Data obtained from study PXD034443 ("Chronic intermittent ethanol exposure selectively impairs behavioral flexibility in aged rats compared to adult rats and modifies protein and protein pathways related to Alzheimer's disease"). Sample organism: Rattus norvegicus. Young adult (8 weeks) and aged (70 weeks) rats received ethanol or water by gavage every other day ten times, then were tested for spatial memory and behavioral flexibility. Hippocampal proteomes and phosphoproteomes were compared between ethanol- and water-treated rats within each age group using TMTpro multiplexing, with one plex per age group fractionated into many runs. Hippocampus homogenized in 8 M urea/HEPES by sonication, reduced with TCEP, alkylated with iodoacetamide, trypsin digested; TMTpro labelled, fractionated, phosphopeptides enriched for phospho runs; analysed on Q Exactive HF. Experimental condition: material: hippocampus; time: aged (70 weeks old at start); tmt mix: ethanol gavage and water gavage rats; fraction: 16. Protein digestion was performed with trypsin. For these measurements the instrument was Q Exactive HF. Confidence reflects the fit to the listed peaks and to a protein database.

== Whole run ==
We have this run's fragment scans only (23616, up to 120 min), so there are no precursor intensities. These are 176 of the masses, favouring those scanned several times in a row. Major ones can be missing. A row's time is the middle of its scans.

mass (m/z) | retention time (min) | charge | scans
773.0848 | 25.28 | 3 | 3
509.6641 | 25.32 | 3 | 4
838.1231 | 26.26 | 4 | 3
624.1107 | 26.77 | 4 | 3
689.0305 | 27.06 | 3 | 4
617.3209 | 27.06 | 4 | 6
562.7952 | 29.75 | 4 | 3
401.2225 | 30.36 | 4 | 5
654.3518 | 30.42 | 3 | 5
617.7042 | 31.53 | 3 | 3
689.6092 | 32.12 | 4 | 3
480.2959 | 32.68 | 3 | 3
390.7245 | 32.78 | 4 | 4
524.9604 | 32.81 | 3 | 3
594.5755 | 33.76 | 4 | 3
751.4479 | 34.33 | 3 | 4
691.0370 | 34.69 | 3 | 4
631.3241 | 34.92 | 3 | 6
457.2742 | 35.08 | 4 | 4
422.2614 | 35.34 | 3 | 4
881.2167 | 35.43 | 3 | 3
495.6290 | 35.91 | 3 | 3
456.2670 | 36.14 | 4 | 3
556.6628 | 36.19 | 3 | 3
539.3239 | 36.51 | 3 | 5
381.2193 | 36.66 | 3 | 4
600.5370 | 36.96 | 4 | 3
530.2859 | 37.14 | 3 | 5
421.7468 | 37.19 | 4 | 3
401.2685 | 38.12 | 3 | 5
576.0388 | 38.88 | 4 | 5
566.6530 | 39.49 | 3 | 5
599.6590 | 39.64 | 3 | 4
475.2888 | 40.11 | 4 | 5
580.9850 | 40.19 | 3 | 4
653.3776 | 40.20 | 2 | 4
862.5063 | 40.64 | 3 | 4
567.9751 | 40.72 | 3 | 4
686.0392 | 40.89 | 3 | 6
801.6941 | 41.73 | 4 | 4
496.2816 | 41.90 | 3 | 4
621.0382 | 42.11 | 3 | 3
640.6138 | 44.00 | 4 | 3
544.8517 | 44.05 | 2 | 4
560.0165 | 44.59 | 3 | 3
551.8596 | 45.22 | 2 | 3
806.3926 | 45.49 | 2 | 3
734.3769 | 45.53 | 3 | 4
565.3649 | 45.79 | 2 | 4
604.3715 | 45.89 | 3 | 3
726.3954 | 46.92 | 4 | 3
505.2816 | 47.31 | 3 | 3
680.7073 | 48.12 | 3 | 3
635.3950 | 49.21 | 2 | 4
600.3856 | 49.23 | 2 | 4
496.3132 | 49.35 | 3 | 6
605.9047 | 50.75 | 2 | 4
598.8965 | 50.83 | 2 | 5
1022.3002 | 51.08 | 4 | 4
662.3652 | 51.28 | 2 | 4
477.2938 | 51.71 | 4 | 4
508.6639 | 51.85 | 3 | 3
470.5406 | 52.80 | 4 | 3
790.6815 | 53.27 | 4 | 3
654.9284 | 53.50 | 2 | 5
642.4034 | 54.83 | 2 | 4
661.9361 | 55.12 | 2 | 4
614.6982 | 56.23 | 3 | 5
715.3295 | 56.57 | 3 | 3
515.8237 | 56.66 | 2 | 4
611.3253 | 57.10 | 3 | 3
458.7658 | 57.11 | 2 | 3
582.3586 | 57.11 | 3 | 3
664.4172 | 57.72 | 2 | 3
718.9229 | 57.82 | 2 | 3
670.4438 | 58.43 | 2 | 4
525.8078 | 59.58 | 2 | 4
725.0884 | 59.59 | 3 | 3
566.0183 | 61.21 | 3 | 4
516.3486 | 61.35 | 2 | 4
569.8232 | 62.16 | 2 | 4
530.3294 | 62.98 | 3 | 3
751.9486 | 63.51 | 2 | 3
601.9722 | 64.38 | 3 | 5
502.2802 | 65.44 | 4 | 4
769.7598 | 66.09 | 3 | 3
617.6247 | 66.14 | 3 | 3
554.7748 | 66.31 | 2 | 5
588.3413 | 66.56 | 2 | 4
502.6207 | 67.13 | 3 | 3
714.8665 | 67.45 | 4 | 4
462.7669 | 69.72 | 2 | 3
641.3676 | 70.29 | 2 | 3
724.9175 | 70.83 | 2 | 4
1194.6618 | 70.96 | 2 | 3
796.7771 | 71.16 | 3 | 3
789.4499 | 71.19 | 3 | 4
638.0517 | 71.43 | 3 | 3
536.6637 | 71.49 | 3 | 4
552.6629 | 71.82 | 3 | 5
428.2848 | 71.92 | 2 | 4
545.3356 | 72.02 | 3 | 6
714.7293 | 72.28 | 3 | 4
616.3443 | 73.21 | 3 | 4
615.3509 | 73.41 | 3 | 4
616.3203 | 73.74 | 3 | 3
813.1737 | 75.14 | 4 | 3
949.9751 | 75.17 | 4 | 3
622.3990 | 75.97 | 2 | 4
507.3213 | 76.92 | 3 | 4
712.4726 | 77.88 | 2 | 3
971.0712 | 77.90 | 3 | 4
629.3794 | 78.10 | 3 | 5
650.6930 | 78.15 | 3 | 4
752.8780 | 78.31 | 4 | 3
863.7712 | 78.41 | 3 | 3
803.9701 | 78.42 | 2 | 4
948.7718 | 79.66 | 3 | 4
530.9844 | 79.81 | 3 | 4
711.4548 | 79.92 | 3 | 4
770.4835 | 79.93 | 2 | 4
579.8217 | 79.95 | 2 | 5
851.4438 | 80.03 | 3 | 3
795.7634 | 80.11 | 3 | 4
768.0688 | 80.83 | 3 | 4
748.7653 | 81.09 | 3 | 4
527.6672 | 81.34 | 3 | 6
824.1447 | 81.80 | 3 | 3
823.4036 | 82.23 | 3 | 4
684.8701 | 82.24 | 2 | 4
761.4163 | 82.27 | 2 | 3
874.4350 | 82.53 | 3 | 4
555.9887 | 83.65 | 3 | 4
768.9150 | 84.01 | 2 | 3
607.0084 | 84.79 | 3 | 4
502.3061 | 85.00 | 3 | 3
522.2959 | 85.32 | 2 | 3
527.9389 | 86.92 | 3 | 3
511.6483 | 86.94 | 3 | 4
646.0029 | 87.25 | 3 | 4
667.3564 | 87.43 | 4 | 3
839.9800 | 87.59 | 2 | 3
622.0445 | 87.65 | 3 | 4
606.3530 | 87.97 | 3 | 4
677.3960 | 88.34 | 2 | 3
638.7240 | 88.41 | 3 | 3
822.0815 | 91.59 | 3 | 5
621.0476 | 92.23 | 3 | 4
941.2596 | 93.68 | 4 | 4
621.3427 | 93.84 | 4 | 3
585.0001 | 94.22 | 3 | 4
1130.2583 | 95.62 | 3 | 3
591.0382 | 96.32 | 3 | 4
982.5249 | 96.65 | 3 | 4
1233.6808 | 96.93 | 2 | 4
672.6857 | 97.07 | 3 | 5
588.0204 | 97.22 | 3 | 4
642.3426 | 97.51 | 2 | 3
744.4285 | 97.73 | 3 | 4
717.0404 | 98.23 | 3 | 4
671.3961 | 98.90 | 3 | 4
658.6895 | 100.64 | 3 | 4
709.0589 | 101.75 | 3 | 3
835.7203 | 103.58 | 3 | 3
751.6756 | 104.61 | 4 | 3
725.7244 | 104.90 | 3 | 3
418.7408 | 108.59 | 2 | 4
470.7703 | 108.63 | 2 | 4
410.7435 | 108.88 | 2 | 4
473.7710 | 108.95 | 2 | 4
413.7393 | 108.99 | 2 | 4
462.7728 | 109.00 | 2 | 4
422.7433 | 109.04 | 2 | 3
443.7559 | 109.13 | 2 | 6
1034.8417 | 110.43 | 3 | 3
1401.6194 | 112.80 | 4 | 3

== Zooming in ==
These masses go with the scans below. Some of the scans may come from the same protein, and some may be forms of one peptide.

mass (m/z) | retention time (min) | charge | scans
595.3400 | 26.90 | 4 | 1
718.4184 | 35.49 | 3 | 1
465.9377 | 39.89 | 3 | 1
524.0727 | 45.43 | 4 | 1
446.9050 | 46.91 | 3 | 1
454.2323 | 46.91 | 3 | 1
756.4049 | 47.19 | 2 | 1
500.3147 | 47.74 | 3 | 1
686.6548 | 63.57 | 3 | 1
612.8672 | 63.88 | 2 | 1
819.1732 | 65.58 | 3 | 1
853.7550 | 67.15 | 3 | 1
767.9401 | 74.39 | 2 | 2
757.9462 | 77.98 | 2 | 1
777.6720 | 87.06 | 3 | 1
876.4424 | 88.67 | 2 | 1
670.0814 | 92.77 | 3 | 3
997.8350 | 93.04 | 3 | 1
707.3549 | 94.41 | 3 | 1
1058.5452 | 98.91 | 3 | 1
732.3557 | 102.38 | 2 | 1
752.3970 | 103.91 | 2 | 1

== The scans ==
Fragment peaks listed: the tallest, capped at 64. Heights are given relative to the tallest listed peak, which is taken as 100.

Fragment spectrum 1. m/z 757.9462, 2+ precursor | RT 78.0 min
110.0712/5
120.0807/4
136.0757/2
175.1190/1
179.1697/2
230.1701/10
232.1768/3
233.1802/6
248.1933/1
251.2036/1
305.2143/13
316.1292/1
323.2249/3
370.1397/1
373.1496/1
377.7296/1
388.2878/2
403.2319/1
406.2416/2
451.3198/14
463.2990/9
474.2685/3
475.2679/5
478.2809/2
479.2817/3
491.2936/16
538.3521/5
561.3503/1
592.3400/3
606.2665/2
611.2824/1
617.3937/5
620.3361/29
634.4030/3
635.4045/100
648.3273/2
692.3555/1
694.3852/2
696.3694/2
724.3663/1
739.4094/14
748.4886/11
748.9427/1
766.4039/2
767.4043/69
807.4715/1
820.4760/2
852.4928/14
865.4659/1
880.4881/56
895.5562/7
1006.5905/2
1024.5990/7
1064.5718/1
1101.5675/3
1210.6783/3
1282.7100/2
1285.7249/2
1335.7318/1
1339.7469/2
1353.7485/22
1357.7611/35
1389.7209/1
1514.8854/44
Best candidate: (tmtpro)-WEFIPSK(tmtpro)
Estimated probability: 99%
Peak labels: 120.08 (imm F), 305.21 (whole tag), 451.32 (y1), 463.30 (a1), 491.29 (b1), 538.35 (y2), 592.34 (a2), 617.39 (y3-H2O), 620.34 (b2), 635.40 (y3), 739.41 (a3), 748.49 (y4), 748.94 (p-H2O^2), 767.40 (b3), 852.49 (a4), 880.49 (b4), 895.56 (y5), 1006.59 (y6-H2O), 1024.60 (y6), 1064.57 (b6), 1514.89 (p)

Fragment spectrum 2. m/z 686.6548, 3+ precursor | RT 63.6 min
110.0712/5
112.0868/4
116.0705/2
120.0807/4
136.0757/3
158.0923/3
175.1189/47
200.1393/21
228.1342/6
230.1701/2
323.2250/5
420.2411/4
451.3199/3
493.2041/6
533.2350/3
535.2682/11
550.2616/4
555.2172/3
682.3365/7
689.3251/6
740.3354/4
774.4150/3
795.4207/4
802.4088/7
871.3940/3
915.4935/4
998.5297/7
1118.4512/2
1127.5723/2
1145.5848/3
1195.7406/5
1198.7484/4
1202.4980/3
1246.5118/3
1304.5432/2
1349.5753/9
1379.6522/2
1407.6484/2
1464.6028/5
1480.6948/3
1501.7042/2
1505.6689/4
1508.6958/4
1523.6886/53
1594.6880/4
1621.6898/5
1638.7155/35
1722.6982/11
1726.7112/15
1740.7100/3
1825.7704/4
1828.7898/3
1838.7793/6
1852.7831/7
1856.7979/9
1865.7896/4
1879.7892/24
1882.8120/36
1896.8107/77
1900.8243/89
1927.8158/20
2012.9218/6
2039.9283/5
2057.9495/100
Best candidate: unknown

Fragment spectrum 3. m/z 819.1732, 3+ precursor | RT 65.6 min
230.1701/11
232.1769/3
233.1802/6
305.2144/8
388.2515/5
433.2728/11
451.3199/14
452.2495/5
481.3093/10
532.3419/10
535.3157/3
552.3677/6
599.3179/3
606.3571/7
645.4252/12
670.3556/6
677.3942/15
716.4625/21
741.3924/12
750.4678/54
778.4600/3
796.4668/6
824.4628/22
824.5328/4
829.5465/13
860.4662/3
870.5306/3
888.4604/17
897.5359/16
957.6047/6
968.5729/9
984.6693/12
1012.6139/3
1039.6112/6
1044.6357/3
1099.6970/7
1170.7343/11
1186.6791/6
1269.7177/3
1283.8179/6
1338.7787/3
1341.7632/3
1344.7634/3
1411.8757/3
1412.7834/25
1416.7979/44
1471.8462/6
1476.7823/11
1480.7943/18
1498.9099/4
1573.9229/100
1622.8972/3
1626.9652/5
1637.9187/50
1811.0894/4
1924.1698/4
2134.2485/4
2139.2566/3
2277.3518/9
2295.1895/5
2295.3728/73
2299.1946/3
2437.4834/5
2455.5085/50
Best candidate: (tmtpro)-QVLALQSQLADTK(tmtpro)K(tmtpro)
Estimated probability: 99%
Peak labels: 305.21 (whole tag), 433.27 (b1), 451.32 (y1), 532.34 (b2), 645.43 (b3), 716.46 (b4), 829.55 (b5), 870.53 (y10^2), 897.54 (y11-NH3^2), 957.60 (b6), 984.67 (y3), 1044.64 (b7), 1099.70 (y4), 1170.73 (y5), 1283.82 (y6), 1411.88 (y7), 1471.85 (b11), 1498.91 (y8), 1626.97 (y9), 1811.09 (y11), 1924.17 (y12), 2455.51 (p)

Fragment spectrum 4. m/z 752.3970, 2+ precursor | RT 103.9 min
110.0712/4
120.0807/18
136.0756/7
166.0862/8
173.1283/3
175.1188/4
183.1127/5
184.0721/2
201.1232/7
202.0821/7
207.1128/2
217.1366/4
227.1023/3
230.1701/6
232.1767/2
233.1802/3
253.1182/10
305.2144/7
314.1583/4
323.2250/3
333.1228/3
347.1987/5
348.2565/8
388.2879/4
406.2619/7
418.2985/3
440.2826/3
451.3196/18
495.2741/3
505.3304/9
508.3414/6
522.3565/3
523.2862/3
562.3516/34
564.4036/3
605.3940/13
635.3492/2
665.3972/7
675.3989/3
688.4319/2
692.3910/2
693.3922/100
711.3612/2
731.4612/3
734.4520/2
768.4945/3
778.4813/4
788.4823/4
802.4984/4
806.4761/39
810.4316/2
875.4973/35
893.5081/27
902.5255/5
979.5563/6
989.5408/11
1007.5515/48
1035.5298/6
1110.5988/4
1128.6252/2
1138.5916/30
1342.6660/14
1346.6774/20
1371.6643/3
Best candidate: (tmtpro)-TVGMLSNMISF
Estimated probability: 99%
Peak labels: 120.08 (imm F), 166.09 (y1), 173.13 (internal-LS-CO), 183.11 (internal-LS-H2O), 184.07 (internal-SN-H2O), 201.12 (internal-LS), 202.08 (internal-SN), 253.12 (y2), 305.21 (whole tag), 333.12 (internal-SNM), 406.26 (b1), 505.33 (b2), 562.35 (b3), 665.40 (a4), 693.39 (b4), 778.48 (a5), 806.48 (b5), 875.50 (b6-H2O), 893.51 (b6), 979.56 (a7), 989.54 (b7-H2O), 1007.55 (b7), 1110.60 (a8), 1138.59 (b8)

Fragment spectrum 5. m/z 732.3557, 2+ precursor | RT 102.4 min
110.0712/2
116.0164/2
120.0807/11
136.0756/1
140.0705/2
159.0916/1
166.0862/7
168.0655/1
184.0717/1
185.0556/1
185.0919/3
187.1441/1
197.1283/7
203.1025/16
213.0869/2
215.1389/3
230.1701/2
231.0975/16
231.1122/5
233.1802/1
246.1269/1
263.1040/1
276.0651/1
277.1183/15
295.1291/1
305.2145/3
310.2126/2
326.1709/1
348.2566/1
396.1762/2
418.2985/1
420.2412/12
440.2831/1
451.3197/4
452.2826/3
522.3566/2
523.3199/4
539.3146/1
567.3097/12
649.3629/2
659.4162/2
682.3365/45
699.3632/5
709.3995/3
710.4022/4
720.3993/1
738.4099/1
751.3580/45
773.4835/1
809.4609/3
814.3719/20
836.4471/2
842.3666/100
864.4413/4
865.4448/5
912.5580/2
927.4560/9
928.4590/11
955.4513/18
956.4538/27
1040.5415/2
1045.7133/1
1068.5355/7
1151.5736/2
Best candidate: (tmtpro)-DFDC(cam)IITEF
Estimated probability: 99%
Peak labels: 120.08 (imm F), 166.09 (y1), 187.14 (internal-IT-CO), 197.13 (internal-IT-H2O), 203.10 (internal-TE-CO), 213.09 (internal-TE-H2O), 215.14 (internal-IT), 231.10 (internal-TE), 263.10 (internal-FD), 276.07 (internal-DC(cam)), 277.12 (y2-H2O), 295.13 (y2), 305.21 (whole tag), 396.18 (y3), 420.24 (b1), 539.31 (a2), 567.31 (b2), 682.34 (b3), 814.37 (a4), 842.37 (b4), 927.46 (a5), 955.45 (b5), 1040.54 (a6), 1068.54 (b6), 1151.57 (b7-H2O)

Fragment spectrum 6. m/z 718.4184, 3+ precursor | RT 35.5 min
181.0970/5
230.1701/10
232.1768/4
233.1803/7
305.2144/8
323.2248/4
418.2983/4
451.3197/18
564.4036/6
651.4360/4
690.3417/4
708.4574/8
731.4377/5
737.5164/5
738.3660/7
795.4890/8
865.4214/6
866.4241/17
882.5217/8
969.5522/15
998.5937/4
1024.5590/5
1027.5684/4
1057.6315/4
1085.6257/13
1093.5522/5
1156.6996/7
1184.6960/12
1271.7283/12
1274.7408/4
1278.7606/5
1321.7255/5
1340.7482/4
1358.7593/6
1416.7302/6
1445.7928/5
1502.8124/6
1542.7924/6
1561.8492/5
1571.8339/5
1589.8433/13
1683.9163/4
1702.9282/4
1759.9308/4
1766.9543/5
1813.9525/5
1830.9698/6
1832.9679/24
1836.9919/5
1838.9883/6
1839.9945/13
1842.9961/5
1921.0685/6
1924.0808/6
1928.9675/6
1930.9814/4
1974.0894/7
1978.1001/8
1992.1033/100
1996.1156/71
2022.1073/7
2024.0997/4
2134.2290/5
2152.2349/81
Best candidate: (tmtpro)-K(tmtpro)TC(cam)SVSSSGSIK(tmtpro)
Estimated probability: 99%
Peak labels: 305.21 (whole tag), 451.32 (y1), 564.40 (y2), 651.44 (y3), 708.46 (y4), 737.52 (b1), 795.49 (y5), 882.52 (y6), 969.55 (y7), 998.59 (b3), 1057.63 (a4), 1085.63 (b4), 1156.70 (a5), 1184.70 (b5), 1271.73 (b6), 1340.75 (b7-H2O), 1358.76 (b7), 1416.73 (y11), 1445.79 (b8), 1502.81 (b9), 1561.85 (a10), 1571.83 (b10-H2O), 1589.84 (b10), 1702.93 (b11)

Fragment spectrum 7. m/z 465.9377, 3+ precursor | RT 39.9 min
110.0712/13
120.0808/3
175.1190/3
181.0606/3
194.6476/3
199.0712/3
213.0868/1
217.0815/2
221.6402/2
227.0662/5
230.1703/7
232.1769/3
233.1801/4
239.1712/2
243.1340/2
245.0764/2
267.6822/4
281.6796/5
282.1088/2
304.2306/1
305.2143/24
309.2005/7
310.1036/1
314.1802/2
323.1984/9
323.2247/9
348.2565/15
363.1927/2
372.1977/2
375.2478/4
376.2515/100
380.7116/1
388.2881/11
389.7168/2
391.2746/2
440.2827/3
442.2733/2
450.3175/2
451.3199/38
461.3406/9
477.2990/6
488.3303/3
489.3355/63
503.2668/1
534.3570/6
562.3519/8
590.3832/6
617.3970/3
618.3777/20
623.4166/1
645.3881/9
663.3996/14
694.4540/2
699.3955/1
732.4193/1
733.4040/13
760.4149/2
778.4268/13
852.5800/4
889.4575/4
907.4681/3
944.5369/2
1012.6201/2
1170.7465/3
Best candidate: (tmtpro)-ALEDET(-h2o)K(tmtpro)
Estimated probability: 90%
Peak labels: 213.09 (internal-ET(-h2o)), 217.08 (internal-ED-CO), 227.07 (internal-ED-H2O), 243.13 (internal-LE), 245.08 (internal-ED), 267.68 (y2^2), 305.21 (whole tag), 323.20 (y3-H2O^2), 348.26 (a1), 376.25 (b1), 380.71 (y4-H2O^2), 389.72 (y4^2), 451.32 (y1), 461.34 (a2), 489.34 (b2), 534.36 (y2), 590.38 (a3), 618.38 (b3), 645.39 (y3-H2O), 663.40 (y3), 733.40 (b4), 760.41 (y4-H2O), 778.43 (y4), 889.46 (y5-H2O), 907.47 (y5)

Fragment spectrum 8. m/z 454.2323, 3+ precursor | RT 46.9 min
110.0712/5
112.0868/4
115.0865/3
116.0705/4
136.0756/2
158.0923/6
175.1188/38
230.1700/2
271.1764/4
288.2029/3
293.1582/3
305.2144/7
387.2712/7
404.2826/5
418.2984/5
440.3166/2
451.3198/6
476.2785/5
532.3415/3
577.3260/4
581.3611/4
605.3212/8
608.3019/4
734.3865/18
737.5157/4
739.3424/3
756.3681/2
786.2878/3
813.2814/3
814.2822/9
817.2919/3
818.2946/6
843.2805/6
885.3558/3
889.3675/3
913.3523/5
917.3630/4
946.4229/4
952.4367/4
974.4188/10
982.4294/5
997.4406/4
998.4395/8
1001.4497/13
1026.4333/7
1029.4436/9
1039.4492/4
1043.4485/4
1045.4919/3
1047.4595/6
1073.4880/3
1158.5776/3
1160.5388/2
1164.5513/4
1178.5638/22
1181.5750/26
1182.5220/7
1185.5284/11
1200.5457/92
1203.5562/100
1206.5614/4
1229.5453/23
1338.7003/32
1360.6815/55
Best candidate: (tmtpro)-GNEMSEVLR plus a sodium ion in place of a proton (+21.982 Da), site not determined
Estimated probability: 40%
Peak labels: 112.09 (imm R-NH3), 158.09 (y1-NH3), 175.12 (y1), 271.18 (y2-NH3), 288.20 (y2), 305.21 (whole tag), 387.27 (y3), 476.28 (b2), 734.39 (y6), 946.42 (a6), 974.42 (b6), 982.43 (y8-NH3), 1045.49 (a7), 1073.49 (b7), 1360.68 (p)

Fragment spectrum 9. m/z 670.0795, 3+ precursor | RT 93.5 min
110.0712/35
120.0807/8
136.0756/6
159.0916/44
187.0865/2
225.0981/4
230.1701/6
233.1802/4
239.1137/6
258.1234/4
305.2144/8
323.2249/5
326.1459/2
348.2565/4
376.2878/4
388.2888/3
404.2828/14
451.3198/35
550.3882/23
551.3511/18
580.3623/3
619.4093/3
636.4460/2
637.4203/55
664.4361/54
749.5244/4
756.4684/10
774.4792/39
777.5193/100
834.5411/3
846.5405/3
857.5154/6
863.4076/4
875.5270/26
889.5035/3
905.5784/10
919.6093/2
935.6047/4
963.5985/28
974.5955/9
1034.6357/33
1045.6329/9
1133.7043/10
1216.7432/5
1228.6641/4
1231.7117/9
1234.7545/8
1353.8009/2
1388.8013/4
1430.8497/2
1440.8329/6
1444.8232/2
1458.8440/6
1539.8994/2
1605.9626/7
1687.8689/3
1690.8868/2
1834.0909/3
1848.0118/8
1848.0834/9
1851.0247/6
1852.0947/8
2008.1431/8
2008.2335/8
Best candidate: (tmtpro)-VFLIWAVTHSVK(tmtpro)
Estimated probability: 99%
Peak labels: 110.07 (imm H), 120.08 (imm F), 159.09 (imm W), 225.10 (internal-HS), 239.11 (internal-TH), 258.12 (internal-WA), 305.21 (whole tag), 326.15 (internal-THS), 376.29 (a1), 404.28 (b1), 451.32 (y1), 550.39 (y2), 551.35 (b2), 619.41 (y3-H2O), 636.45 (a3), 637.42 (y3), 664.44 (b3), 749.52 (a4), 756.47 (y4-H2O), 774.48 (y4), 777.52 (b4), 857.52 (y5-H2O), 875.53 (y5), 935.60 (a5), 963.60 (b5), 974.60 (y6), 1034.64 (b6), 1045.63 (y7), 1133.70 (b7), 1216.74 (b8-H2O), 1231.71 (y8), 1234.75 (b8), 1353.80 (b9-H2O), 1430.85 (a10), 1440.83 (b10-H2O), 1458.84 (b10), 1539.90 (b11-H2O), 2008.23 (p)

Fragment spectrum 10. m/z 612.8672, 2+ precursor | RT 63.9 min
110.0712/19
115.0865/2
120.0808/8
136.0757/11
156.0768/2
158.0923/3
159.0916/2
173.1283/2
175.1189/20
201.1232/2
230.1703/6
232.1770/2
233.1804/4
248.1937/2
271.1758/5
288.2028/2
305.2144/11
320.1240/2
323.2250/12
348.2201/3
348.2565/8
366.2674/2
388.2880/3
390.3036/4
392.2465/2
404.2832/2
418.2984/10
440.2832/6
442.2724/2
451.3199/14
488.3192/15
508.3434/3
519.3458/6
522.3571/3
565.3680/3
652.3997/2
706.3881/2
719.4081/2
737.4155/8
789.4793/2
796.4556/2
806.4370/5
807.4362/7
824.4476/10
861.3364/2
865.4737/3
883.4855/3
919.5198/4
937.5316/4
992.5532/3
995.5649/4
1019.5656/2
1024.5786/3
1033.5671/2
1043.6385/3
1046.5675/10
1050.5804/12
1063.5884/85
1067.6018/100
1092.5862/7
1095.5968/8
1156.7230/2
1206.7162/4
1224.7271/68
Best candidate: (tmtpro)-ITW(diox)SIIR
Estimated probability: 90%
Peak labels: 158.09 (y1-NH3), 159.09 (imm W), 175.12 (y1), 271.18 (y2-NH3), 288.20 (y2), 305.21 (whole tag), 390.30 (a1), 418.30 (b1), 488.32 (y4), 519.35 (b2), 706.39 (y5), 719.41 (b3-H2O), 737.42 (b3), 796.46 (a4), 806.44 (b4-H2O), 807.44 (y6), 824.45 (b4), 919.52 (b5-H2O), 937.53 (b5), 1224.73 (p)

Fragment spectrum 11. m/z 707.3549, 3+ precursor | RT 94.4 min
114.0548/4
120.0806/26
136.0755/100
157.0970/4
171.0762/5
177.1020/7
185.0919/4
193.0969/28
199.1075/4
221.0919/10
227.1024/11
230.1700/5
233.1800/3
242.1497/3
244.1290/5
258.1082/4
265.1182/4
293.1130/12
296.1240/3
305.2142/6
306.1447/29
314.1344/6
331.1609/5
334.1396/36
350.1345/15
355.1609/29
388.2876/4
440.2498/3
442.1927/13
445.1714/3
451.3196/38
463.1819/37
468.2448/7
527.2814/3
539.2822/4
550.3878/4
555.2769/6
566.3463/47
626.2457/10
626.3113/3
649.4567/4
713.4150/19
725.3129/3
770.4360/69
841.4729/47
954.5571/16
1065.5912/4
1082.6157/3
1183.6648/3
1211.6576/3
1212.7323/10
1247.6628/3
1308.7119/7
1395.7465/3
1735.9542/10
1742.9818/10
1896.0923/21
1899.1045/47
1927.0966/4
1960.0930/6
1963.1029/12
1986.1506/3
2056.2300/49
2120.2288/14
Best candidate: (ac)-AGYEYVSPEQLAGFDK(tmtpro)
Estimated probability: 99%
Peak labels: 114.05 (b1), 120.08 (imm F), 136.08 (imm Y), 157.10 (internal-SP-CO), 171.08 (b2), 185.09 (internal-SP), 193.10 (internal-GY-CO), 199.11 (internal-PE-CO), 221.09 (internal-GY), 227.10 (internal-PE), 242.15 (internal-QL), 258.11 (internal-EQ), 265.12 (internal-YE-CO), 293.11 (internal-YE), 296.12 (internal-SPE-H2O), 305.21 (whole tag), 306.14 (a3), 314.13 (internal-SPE), 334.14 (b3), 350.13 (internal-GYE), 355.16 (internal-PEQ), 442.19 (internal-SPEQ), 445.17 (b4-H2O), 451.32 (y1), 463.18 (b4), 468.24 (internal-PEQL), 539.28 (internal-PEQLA), 566.35 (y2), 626.25 (b5), 713.42 (y3), 725.31 (b6), 770.44 (y4), 841.47 (y5), 954.56 (y6), 1065.59 (y7-NH3), 1082.62 (y7), 1211.66 (y8), 1308.71 (y9), 1395.75 (y10)

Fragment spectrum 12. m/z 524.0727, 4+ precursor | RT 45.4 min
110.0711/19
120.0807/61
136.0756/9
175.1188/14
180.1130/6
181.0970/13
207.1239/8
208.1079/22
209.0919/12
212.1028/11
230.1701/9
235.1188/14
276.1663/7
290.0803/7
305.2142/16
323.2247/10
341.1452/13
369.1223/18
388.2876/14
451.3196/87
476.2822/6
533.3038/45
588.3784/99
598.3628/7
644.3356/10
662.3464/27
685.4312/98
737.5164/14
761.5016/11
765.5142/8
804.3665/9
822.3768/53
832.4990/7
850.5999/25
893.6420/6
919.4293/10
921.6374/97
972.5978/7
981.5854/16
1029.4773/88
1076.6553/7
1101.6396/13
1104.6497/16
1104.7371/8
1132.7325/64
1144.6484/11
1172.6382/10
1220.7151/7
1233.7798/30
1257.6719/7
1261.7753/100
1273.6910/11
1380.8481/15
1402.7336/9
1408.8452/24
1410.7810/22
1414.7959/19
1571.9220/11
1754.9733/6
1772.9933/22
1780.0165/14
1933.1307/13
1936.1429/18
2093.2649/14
Best candidate: (tmtpro)-K(tmtpro)LAPNEFPHK(tmtpro)
Estimated probability: 99%
Peak labels: 110.07 (imm H), 120.08 (imm F), 207.12 (internal-PH-CO), 212.10 (internal-PN), 235.12 (internal-PH), 305.21 (whole tag), 341.15 (internal-PNE), 451.32 (y1), 588.38 (y2), 685.43 (y3), 737.52 (b1), 832.50 (y4), 850.60 (b2), 893.64 (a3), 921.64 (b3), 1104.74 (a5), 1132.73 (b5), 1172.64 (y7), 1233.78 (a6), 1261.78 (b6), 1380.85 (a7), 1408.85 (b7), 2093.26 (p)

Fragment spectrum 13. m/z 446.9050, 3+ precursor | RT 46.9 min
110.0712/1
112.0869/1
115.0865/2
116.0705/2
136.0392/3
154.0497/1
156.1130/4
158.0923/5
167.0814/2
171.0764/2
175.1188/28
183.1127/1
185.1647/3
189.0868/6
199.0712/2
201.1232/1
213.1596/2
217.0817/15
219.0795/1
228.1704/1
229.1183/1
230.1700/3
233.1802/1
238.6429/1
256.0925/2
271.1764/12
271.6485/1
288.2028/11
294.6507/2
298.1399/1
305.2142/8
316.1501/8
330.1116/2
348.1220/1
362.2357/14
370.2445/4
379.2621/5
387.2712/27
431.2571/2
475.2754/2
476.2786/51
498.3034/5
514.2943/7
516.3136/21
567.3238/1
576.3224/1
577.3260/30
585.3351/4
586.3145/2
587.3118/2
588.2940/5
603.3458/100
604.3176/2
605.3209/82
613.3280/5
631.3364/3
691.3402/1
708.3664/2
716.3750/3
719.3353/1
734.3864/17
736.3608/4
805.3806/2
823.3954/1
Best candidate: (tmtpro)-GNEMSEVLR
Estimated probability: 99%
Peak labels: 112.09 (imm R-NH3), 158.09 (y1-NH3), 175.12 (y1), 185.16 (internal-VL-CO), 189.09 (internal-SE-CO), 199.07 (internal-SE-H2O), 201.12 (internal-EV-CO), 213.16 (internal-VL), 217.08 (internal-SE), 219.08 (internal-MS), 229.12 (internal-EV), 271.18 (y2-NH3), 288.20 (y2), 298.14 (internal-SEV-H2O), 305.21 (whole tag), 316.15 (internal-SEV), 330.11 (internal-EMS-H2O), 348.12 (internal-EMS), 362.24 (b1), 370.24 (y3-NH3), 387.27 (y3), 476.28 (b2), 498.30 (y4-H2O), 516.31 (y4), 577.33 (a3), 585.34 (y5-H2O), 586.31 (y5-NH3), 587.31 (b3-H2O), 588.29 (b3-NH3), 603.35 (y5), 605.32 (b3), 708.37 (a4), 716.38 (y6-H2O), 719.34 (b4-NH3), 734.39 (y6), 736.36 (b4), 805.38 (b5-H2O), 823.40 (b5)

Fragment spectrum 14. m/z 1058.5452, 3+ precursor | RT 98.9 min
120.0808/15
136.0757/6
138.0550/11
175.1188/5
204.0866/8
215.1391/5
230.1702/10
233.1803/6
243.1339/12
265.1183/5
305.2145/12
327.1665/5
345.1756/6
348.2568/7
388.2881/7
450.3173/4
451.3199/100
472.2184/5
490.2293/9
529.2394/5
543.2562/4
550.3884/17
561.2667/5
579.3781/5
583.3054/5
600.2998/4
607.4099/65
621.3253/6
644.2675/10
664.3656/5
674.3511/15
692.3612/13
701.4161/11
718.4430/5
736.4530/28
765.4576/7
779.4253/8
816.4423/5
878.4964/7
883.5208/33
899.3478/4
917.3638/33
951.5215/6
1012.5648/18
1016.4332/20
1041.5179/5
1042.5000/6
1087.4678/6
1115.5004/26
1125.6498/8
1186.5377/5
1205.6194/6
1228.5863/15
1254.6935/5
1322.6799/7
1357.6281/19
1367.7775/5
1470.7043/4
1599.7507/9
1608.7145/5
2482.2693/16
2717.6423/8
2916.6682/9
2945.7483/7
Best candidate: GSVTYIAPPGNYDASDVVLELEFEGVK(tmtpro)
Estimated probability: 99%
Peak labels: 120.08 (imm F), 136.08 (imm Y), 215.14 (internal-LE-CO), 243.13 (internal-LE), 265.12 (internal-TY), 305.21 (whole tag), 327.17 (b4-H2O), 345.18 (b4), 451.32 (y1), 490.23 (b5-H2O), 529.24 (internal-PPGNY), 550.39 (y2), 607.41 (y3), 621.33 (b6), 644.27 (internal-PPGNYD), 664.37 (a7), 674.35 (b7-H2O), 692.36 (b7), 718.44 (y4-H2O), 736.45 (y4), 883.52 (y5), 1012.56 (y6), 1125.65 (y7), 1254.69 (y8), 1367.78 (y9), 1608.71 (b16), 2482.27 (y20)

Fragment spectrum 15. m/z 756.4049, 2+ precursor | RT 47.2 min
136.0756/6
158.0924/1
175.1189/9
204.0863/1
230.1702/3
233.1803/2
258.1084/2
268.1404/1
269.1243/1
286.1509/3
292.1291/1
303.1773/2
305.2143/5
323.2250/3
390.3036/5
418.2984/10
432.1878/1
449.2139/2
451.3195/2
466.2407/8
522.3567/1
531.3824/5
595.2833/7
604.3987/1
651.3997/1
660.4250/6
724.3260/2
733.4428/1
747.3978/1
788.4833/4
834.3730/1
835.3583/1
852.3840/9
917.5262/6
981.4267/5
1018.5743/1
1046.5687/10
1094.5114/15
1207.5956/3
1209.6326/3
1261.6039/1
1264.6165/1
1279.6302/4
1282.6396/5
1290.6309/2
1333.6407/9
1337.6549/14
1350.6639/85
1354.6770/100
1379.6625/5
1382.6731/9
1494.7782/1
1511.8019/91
Best candidate: (tmtpro)-ILEQEEYQR
Estimated probability: 99%
Peak labels: 136.08 (imm Y), 158.09 (y1-NH3), 175.12 (y1), 286.15 (y2-NH3), 303.18 (y2), 305.21 (whole tag), 390.30 (a1), 418.30 (b1), 449.21 (y3-NH3), 466.24 (y3), 531.38 (b2), 595.28 (y4), 660.43 (b3), 724.33 (y5), 747.40 (p-H2O^2), 788.48 (b4), 834.37 (y6-H2O), 835.36 (y6-NH3), 852.38 (y6), 917.53 (b5), 981.43 (y7), 1018.57 (a6), 1046.57 (b6), 1094.51 (y8), 1209.63 (b7), 1511.80 (p)

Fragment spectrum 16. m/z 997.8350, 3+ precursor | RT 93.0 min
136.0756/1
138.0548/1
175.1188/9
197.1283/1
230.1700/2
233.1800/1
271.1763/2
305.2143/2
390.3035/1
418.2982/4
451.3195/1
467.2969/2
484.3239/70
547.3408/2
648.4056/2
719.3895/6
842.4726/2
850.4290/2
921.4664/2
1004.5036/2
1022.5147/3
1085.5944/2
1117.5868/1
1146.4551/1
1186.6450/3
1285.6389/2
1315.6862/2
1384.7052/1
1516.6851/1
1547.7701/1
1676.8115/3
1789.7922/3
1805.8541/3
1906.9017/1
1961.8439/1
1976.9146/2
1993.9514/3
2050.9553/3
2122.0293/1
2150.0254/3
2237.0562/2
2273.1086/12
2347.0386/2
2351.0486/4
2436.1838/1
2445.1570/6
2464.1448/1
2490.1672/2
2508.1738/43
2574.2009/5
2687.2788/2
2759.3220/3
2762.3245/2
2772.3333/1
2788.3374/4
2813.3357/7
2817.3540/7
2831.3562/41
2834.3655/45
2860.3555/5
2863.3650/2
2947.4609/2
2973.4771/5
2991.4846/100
Best candidate: not identified

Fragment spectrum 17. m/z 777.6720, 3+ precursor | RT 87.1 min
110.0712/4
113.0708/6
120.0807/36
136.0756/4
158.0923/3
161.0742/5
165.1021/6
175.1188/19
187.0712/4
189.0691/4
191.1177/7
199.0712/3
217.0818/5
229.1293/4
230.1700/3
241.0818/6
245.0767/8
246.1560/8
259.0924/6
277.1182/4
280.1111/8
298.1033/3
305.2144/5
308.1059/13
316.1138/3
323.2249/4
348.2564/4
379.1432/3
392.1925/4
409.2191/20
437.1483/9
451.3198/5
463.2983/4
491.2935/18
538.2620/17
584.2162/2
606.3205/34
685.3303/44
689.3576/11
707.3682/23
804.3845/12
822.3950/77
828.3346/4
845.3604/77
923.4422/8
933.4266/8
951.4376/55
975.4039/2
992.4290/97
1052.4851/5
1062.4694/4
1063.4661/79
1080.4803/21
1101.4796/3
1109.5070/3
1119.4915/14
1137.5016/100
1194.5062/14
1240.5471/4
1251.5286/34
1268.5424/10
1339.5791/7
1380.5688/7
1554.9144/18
Best candidate: (tmtpro)-WDTDEEGMAFC(cam)FEYAR
Estimated probability: 99%
Peak labels: 120.08 (imm F), 136.08 (imm Y), 158.09 (y1-NH3), 161.07 (internal-GM-CO), 175.12 (y1), 187.07 (internal-EG), 189.07 (internal-GM), 199.07 (internal-DT-H2O), 217.08 (internal-DT), 229.13 (y2-NH3), 241.08 (internal-EE-H2O), 245.08 (internal-DE), 246.16 (y2), 259.09 (internal-EE), 277.12 (internal-FE), 280.11 (internal-FC(cam)-CO), 298.10 (internal-EEG-H2O), 305.21 (whole tag), 308.11 (internal-FC(cam)), 316.11 (internal-EEG), 379.14 (internal-AFC(cam)), 392.19 (y3-NH3), 409.22 (y3), 437.15 (internal-C(cam)FE), 463.30 (a1), 491.29 (b1), 538.26 (y4), 584.22 (internal-FC(cam)FE), 606.32 (b2), 685.33 (y5), 689.36 (b3-H2O), 707.37 (b3), 804.38 (b4-H2O), 822.40 (b4), 828.33 (y6-NH3), 845.36 (y6), 923.44 (a5), 933.43 (b5-H2O), 951.44 (b5), 975.40 (y7-NH3), 992.43 (y7), 1052.49 (a6), 1062.47 (b6-H2O), 1063.47 (y8), 1080.48 (b6), 1109.51 (a7), 1119.49 (b7-H2O), 1137.50 (b7), 1194.51 (y9), 1240.55 (a8), 1251.53 (y10), 1268.54 (b8), 1339.58 (b9), 1380.57 (y11)

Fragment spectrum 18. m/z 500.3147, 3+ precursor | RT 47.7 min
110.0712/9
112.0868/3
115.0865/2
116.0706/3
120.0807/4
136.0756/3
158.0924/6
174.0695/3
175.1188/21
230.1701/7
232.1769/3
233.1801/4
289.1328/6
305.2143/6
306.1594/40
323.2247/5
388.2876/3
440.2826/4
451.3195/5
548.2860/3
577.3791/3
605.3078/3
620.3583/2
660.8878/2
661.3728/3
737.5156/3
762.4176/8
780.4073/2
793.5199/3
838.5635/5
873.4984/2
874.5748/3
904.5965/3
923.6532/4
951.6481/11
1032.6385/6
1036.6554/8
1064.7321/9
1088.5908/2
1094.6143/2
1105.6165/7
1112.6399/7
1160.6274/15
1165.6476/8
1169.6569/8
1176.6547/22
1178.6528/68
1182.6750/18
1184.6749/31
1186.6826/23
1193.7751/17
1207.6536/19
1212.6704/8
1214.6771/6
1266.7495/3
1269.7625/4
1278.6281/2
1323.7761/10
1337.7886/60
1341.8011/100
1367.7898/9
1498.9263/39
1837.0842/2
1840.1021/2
Best candidate: (tmtpro)-K(tmtpro)TILEMR
Estimated probability: 99%
Peak labels: 112.09 (imm R-NH3), 158.09 (y1-NH3), 175.12 (y1), 289.13 (y2-NH3), 305.21 (whole tag), 306.16 (y2), 548.29 (y4), 661.37 (y5), 737.52 (b1), 762.42 (y6), 838.56 (b2), 923.65 (a3), 951.65 (b3), 1064.73 (b4), 1193.78 (b5), 1498.93 (p)

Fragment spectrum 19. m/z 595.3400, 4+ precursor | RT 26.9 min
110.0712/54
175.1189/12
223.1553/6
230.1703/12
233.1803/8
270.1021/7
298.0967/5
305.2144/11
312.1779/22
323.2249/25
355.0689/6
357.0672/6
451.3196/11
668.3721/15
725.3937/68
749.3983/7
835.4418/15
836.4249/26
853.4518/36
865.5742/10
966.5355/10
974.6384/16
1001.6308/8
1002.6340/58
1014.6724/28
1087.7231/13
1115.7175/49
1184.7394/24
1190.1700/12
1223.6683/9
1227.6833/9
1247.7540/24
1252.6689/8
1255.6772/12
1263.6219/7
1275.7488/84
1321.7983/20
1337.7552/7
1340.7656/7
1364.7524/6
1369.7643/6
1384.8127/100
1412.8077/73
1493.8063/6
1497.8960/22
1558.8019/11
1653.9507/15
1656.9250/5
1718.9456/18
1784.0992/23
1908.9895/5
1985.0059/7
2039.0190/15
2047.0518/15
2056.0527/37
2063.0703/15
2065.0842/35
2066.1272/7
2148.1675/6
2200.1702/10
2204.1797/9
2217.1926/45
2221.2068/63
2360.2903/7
Best candidate: (tmtpro)-K(tmtpro)QHIC(cam)HIQGC(cam)GK(tmtpro)
Estimated probability: 99%
Peak labels: 110.07 (imm H), 305.21 (whole tag), 451.32 (y1), 668.37 (y3), 725.39 (y4), 836.42 (y5-NH3), 853.45 (y5), 865.57 (b2), 966.54 (y6), 974.64 (a3), 1002.63 (b3), 1087.72 (a4), 1115.72 (b4), 1247.75 (a5), 1263.62 (y8), 1275.75 (b5), 1384.81 (a6), 1412.81 (b6), 1653.95 (b8)

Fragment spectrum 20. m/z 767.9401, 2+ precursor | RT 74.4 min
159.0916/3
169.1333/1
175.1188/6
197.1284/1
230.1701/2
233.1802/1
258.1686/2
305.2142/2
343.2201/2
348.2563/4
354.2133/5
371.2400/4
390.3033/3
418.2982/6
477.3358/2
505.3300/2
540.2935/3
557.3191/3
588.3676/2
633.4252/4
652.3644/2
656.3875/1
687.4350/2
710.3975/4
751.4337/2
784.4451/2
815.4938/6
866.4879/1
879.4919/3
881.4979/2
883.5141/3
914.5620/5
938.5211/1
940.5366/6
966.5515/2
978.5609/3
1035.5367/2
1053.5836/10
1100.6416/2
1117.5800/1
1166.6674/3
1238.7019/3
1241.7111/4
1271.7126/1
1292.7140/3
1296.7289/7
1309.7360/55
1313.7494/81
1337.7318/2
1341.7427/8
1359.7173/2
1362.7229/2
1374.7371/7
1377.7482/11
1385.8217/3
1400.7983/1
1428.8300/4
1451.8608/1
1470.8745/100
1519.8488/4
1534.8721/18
Best candidate: (tmtpro)-LSM(ox)VQVWPVR
Estimated probability: 90%
Peak labels: 159.09 (imm W), 175.12 (y1), 305.21 (whole tag), 354.21 (y3-NH3), 371.24 (y3), 390.30 (a1), 418.30 (b1), 477.34 (a2), 505.33 (b2), 540.29 (y4-NH3), 557.32 (y4), 588.37 (b3-CH4SO), 652.36 (b3), 656.39 (y5), 687.44 (b4-CH4SO), 751.43 (b4), 784.45 (y6), 815.49 (b5-CH4SO), 866.49 (y7-NH3), 879.49 (b5), 883.51 (y7), 914.56 (b6-CH4SO), 966.55 (y8-CH4SO), 978.56 (b6), 1053.58 (y9-CH4SO), 1100.64 (b7-CH4SO), 1117.58 (y9), 1534.87 (p)

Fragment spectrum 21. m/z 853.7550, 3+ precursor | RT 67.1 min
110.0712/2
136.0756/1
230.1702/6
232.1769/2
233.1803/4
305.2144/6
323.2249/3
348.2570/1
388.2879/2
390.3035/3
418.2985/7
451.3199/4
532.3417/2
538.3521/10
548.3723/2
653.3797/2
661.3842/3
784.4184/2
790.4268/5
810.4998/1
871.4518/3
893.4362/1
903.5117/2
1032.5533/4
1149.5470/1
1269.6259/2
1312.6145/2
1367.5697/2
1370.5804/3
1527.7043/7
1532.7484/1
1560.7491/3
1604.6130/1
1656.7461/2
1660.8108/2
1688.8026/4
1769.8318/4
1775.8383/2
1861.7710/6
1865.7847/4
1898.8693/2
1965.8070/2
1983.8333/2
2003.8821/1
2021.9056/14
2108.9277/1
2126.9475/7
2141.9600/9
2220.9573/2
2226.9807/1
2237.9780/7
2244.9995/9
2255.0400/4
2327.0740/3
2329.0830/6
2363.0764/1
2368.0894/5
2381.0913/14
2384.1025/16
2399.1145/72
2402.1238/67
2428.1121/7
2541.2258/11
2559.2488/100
Best candidate: unknown

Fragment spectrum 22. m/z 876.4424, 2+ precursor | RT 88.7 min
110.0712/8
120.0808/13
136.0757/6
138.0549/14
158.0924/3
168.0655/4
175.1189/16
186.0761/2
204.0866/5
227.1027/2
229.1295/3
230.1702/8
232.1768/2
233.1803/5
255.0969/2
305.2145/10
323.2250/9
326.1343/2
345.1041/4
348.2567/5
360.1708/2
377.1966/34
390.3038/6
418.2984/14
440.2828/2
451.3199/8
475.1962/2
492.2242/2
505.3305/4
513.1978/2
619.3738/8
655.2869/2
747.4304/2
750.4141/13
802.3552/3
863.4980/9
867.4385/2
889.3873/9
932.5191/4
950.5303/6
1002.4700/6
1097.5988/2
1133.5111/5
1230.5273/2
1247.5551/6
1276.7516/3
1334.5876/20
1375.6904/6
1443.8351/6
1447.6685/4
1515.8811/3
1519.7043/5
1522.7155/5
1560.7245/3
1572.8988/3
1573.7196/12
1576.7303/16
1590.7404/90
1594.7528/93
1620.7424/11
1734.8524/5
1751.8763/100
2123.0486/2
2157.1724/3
Best candidate: (tmtpro)-LSNMISFYDMAR
Estimated probability: 99%
Peak labels: 120.08 (imm F), 136.08 (imm Y), 158.09 (y1-NH3), 175.12 (y1), 229.13 (y2-NH3), 305.21 (whole tag), 360.17 (y3-NH3), 377.20 (y3), 390.30 (a1), 418.30 (b1), 475.20 (y4-NH3), 492.22 (y4), 505.33 (b2), 513.20 (internal-SFYD), 619.37 (b3), 655.29 (y5), 750.41 (b4), 802.36 (y6), 863.50 (b5), 867.44 (p-H2O^2), 889.39 (y7), 932.52 (b6-H2O), 950.53 (b6), 1002.47 (y8), 1097.60 (b7), 1133.51 (y9), 1230.53 (y10-NH3), 1247.56 (y10), 1334.59 (y11), 1375.69 (b9), 1751.88 (p)

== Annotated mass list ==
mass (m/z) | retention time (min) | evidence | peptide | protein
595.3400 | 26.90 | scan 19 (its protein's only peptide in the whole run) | (tmtpro)-K(tmtpro)QHIC(cam)HIQGC(cam)GK(tmtpro) | Sp1 (rests on one peptide)
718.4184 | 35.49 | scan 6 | (tmtpro)-K(tmtpro)TC(cam)SVSSSGSIK(tmtpro) | Elfn2
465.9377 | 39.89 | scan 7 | (tmtpro)-ALEDET(-h2o)K(tmtpro) | Myh10
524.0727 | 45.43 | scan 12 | (tmtpro)-K(tmtpro)LAPNEFPHK(tmtpro) | Snx27
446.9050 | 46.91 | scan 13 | (tmtpro)-GNEMSEVLR | Atp6v1a
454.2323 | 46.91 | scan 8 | (tmtpro)-GNEMSEVLR, carrying a sodium ion in place of a proton (+21.982 Da) at an undetermined site (only a guess) | Atp6v1a, if the peptide is right
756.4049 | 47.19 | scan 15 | (tmtpro)-ILEQEEYQR | Myh10 (or a close relative)
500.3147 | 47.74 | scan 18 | (tmtpro)-K(tmtpro)TILEMR | Elfn2
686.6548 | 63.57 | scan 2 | no label | -
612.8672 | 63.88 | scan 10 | (tmtpro)-ITW(diox)SIIR | Atp6v1a
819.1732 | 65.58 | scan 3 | (tmtpro)-QVLALQSQLADTK(tmtpro)K(tmtpro) | Myh10
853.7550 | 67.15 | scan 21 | no label | -
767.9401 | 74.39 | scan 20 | (tmtpro)-LSM(ox)VQVWPVR | Atp6v1a
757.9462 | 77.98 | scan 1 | (tmtpro)-WEFIPSK(tmtpro) | Atp6v1a
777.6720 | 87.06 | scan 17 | (tmtpro)-WDTDEEGMAFC(cam)FEYAR | Snx27
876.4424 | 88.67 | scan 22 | (tmtpro)-LSNMISFYDMAR | Atp6v1a
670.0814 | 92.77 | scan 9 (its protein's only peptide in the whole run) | (tmtpro)-VFLIWAVTHSVK(tmtpro) | Hacd2 (rests on one peptide)
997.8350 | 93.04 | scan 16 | no label | -
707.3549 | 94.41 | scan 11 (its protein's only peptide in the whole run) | (ac)-AGYEYVSPEQLAGFDK(tmtpro) | Selenoi (rests on one peptide)
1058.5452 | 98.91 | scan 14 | GSVTYIAPPGNYDASDVVLELEFEGVK(tmtpro) | Atp6v1a
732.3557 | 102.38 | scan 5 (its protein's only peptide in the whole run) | (tmtpro)-DFDC(cam)IITEF | Lgi1 (rests on one peptide)
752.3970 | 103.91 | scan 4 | (tmtpro)-TVGMLSNMISF | Atp6v1a

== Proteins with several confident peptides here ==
- Scans 1, 4, 10, 13, 14, 20 and 22: 7 peptides of V-type proton ATPase catalytic subunit A (Atp6v1a, A0A1W2Q641). These scans cover residues 179-185, 220-246, 249-258, 327-335, 583-598 and 611-617 of its 663 residues. Scan 8 may belong here too.
- Scans 3, 7 and 15: 3 peptides of Myosin-10 (Myh10, Q9JLT0). These scans cover residues 493-501, 1182-1188 and 1365-1378 of its 1976 residues. 1 of the peptides could also come from a close relative.
- Scans 6 and 18: 2 peptides of RCG59981 (Elfn2, A6HSL8). These scans cover residues 436-442 and 627-638 of its 881 residues.
- Scans 12 and 17: 2 peptides of Sorting nexin-27 (Snx27, Q8K4V4). These scans cover residues 329-338 and 475-490 of its 539 residues.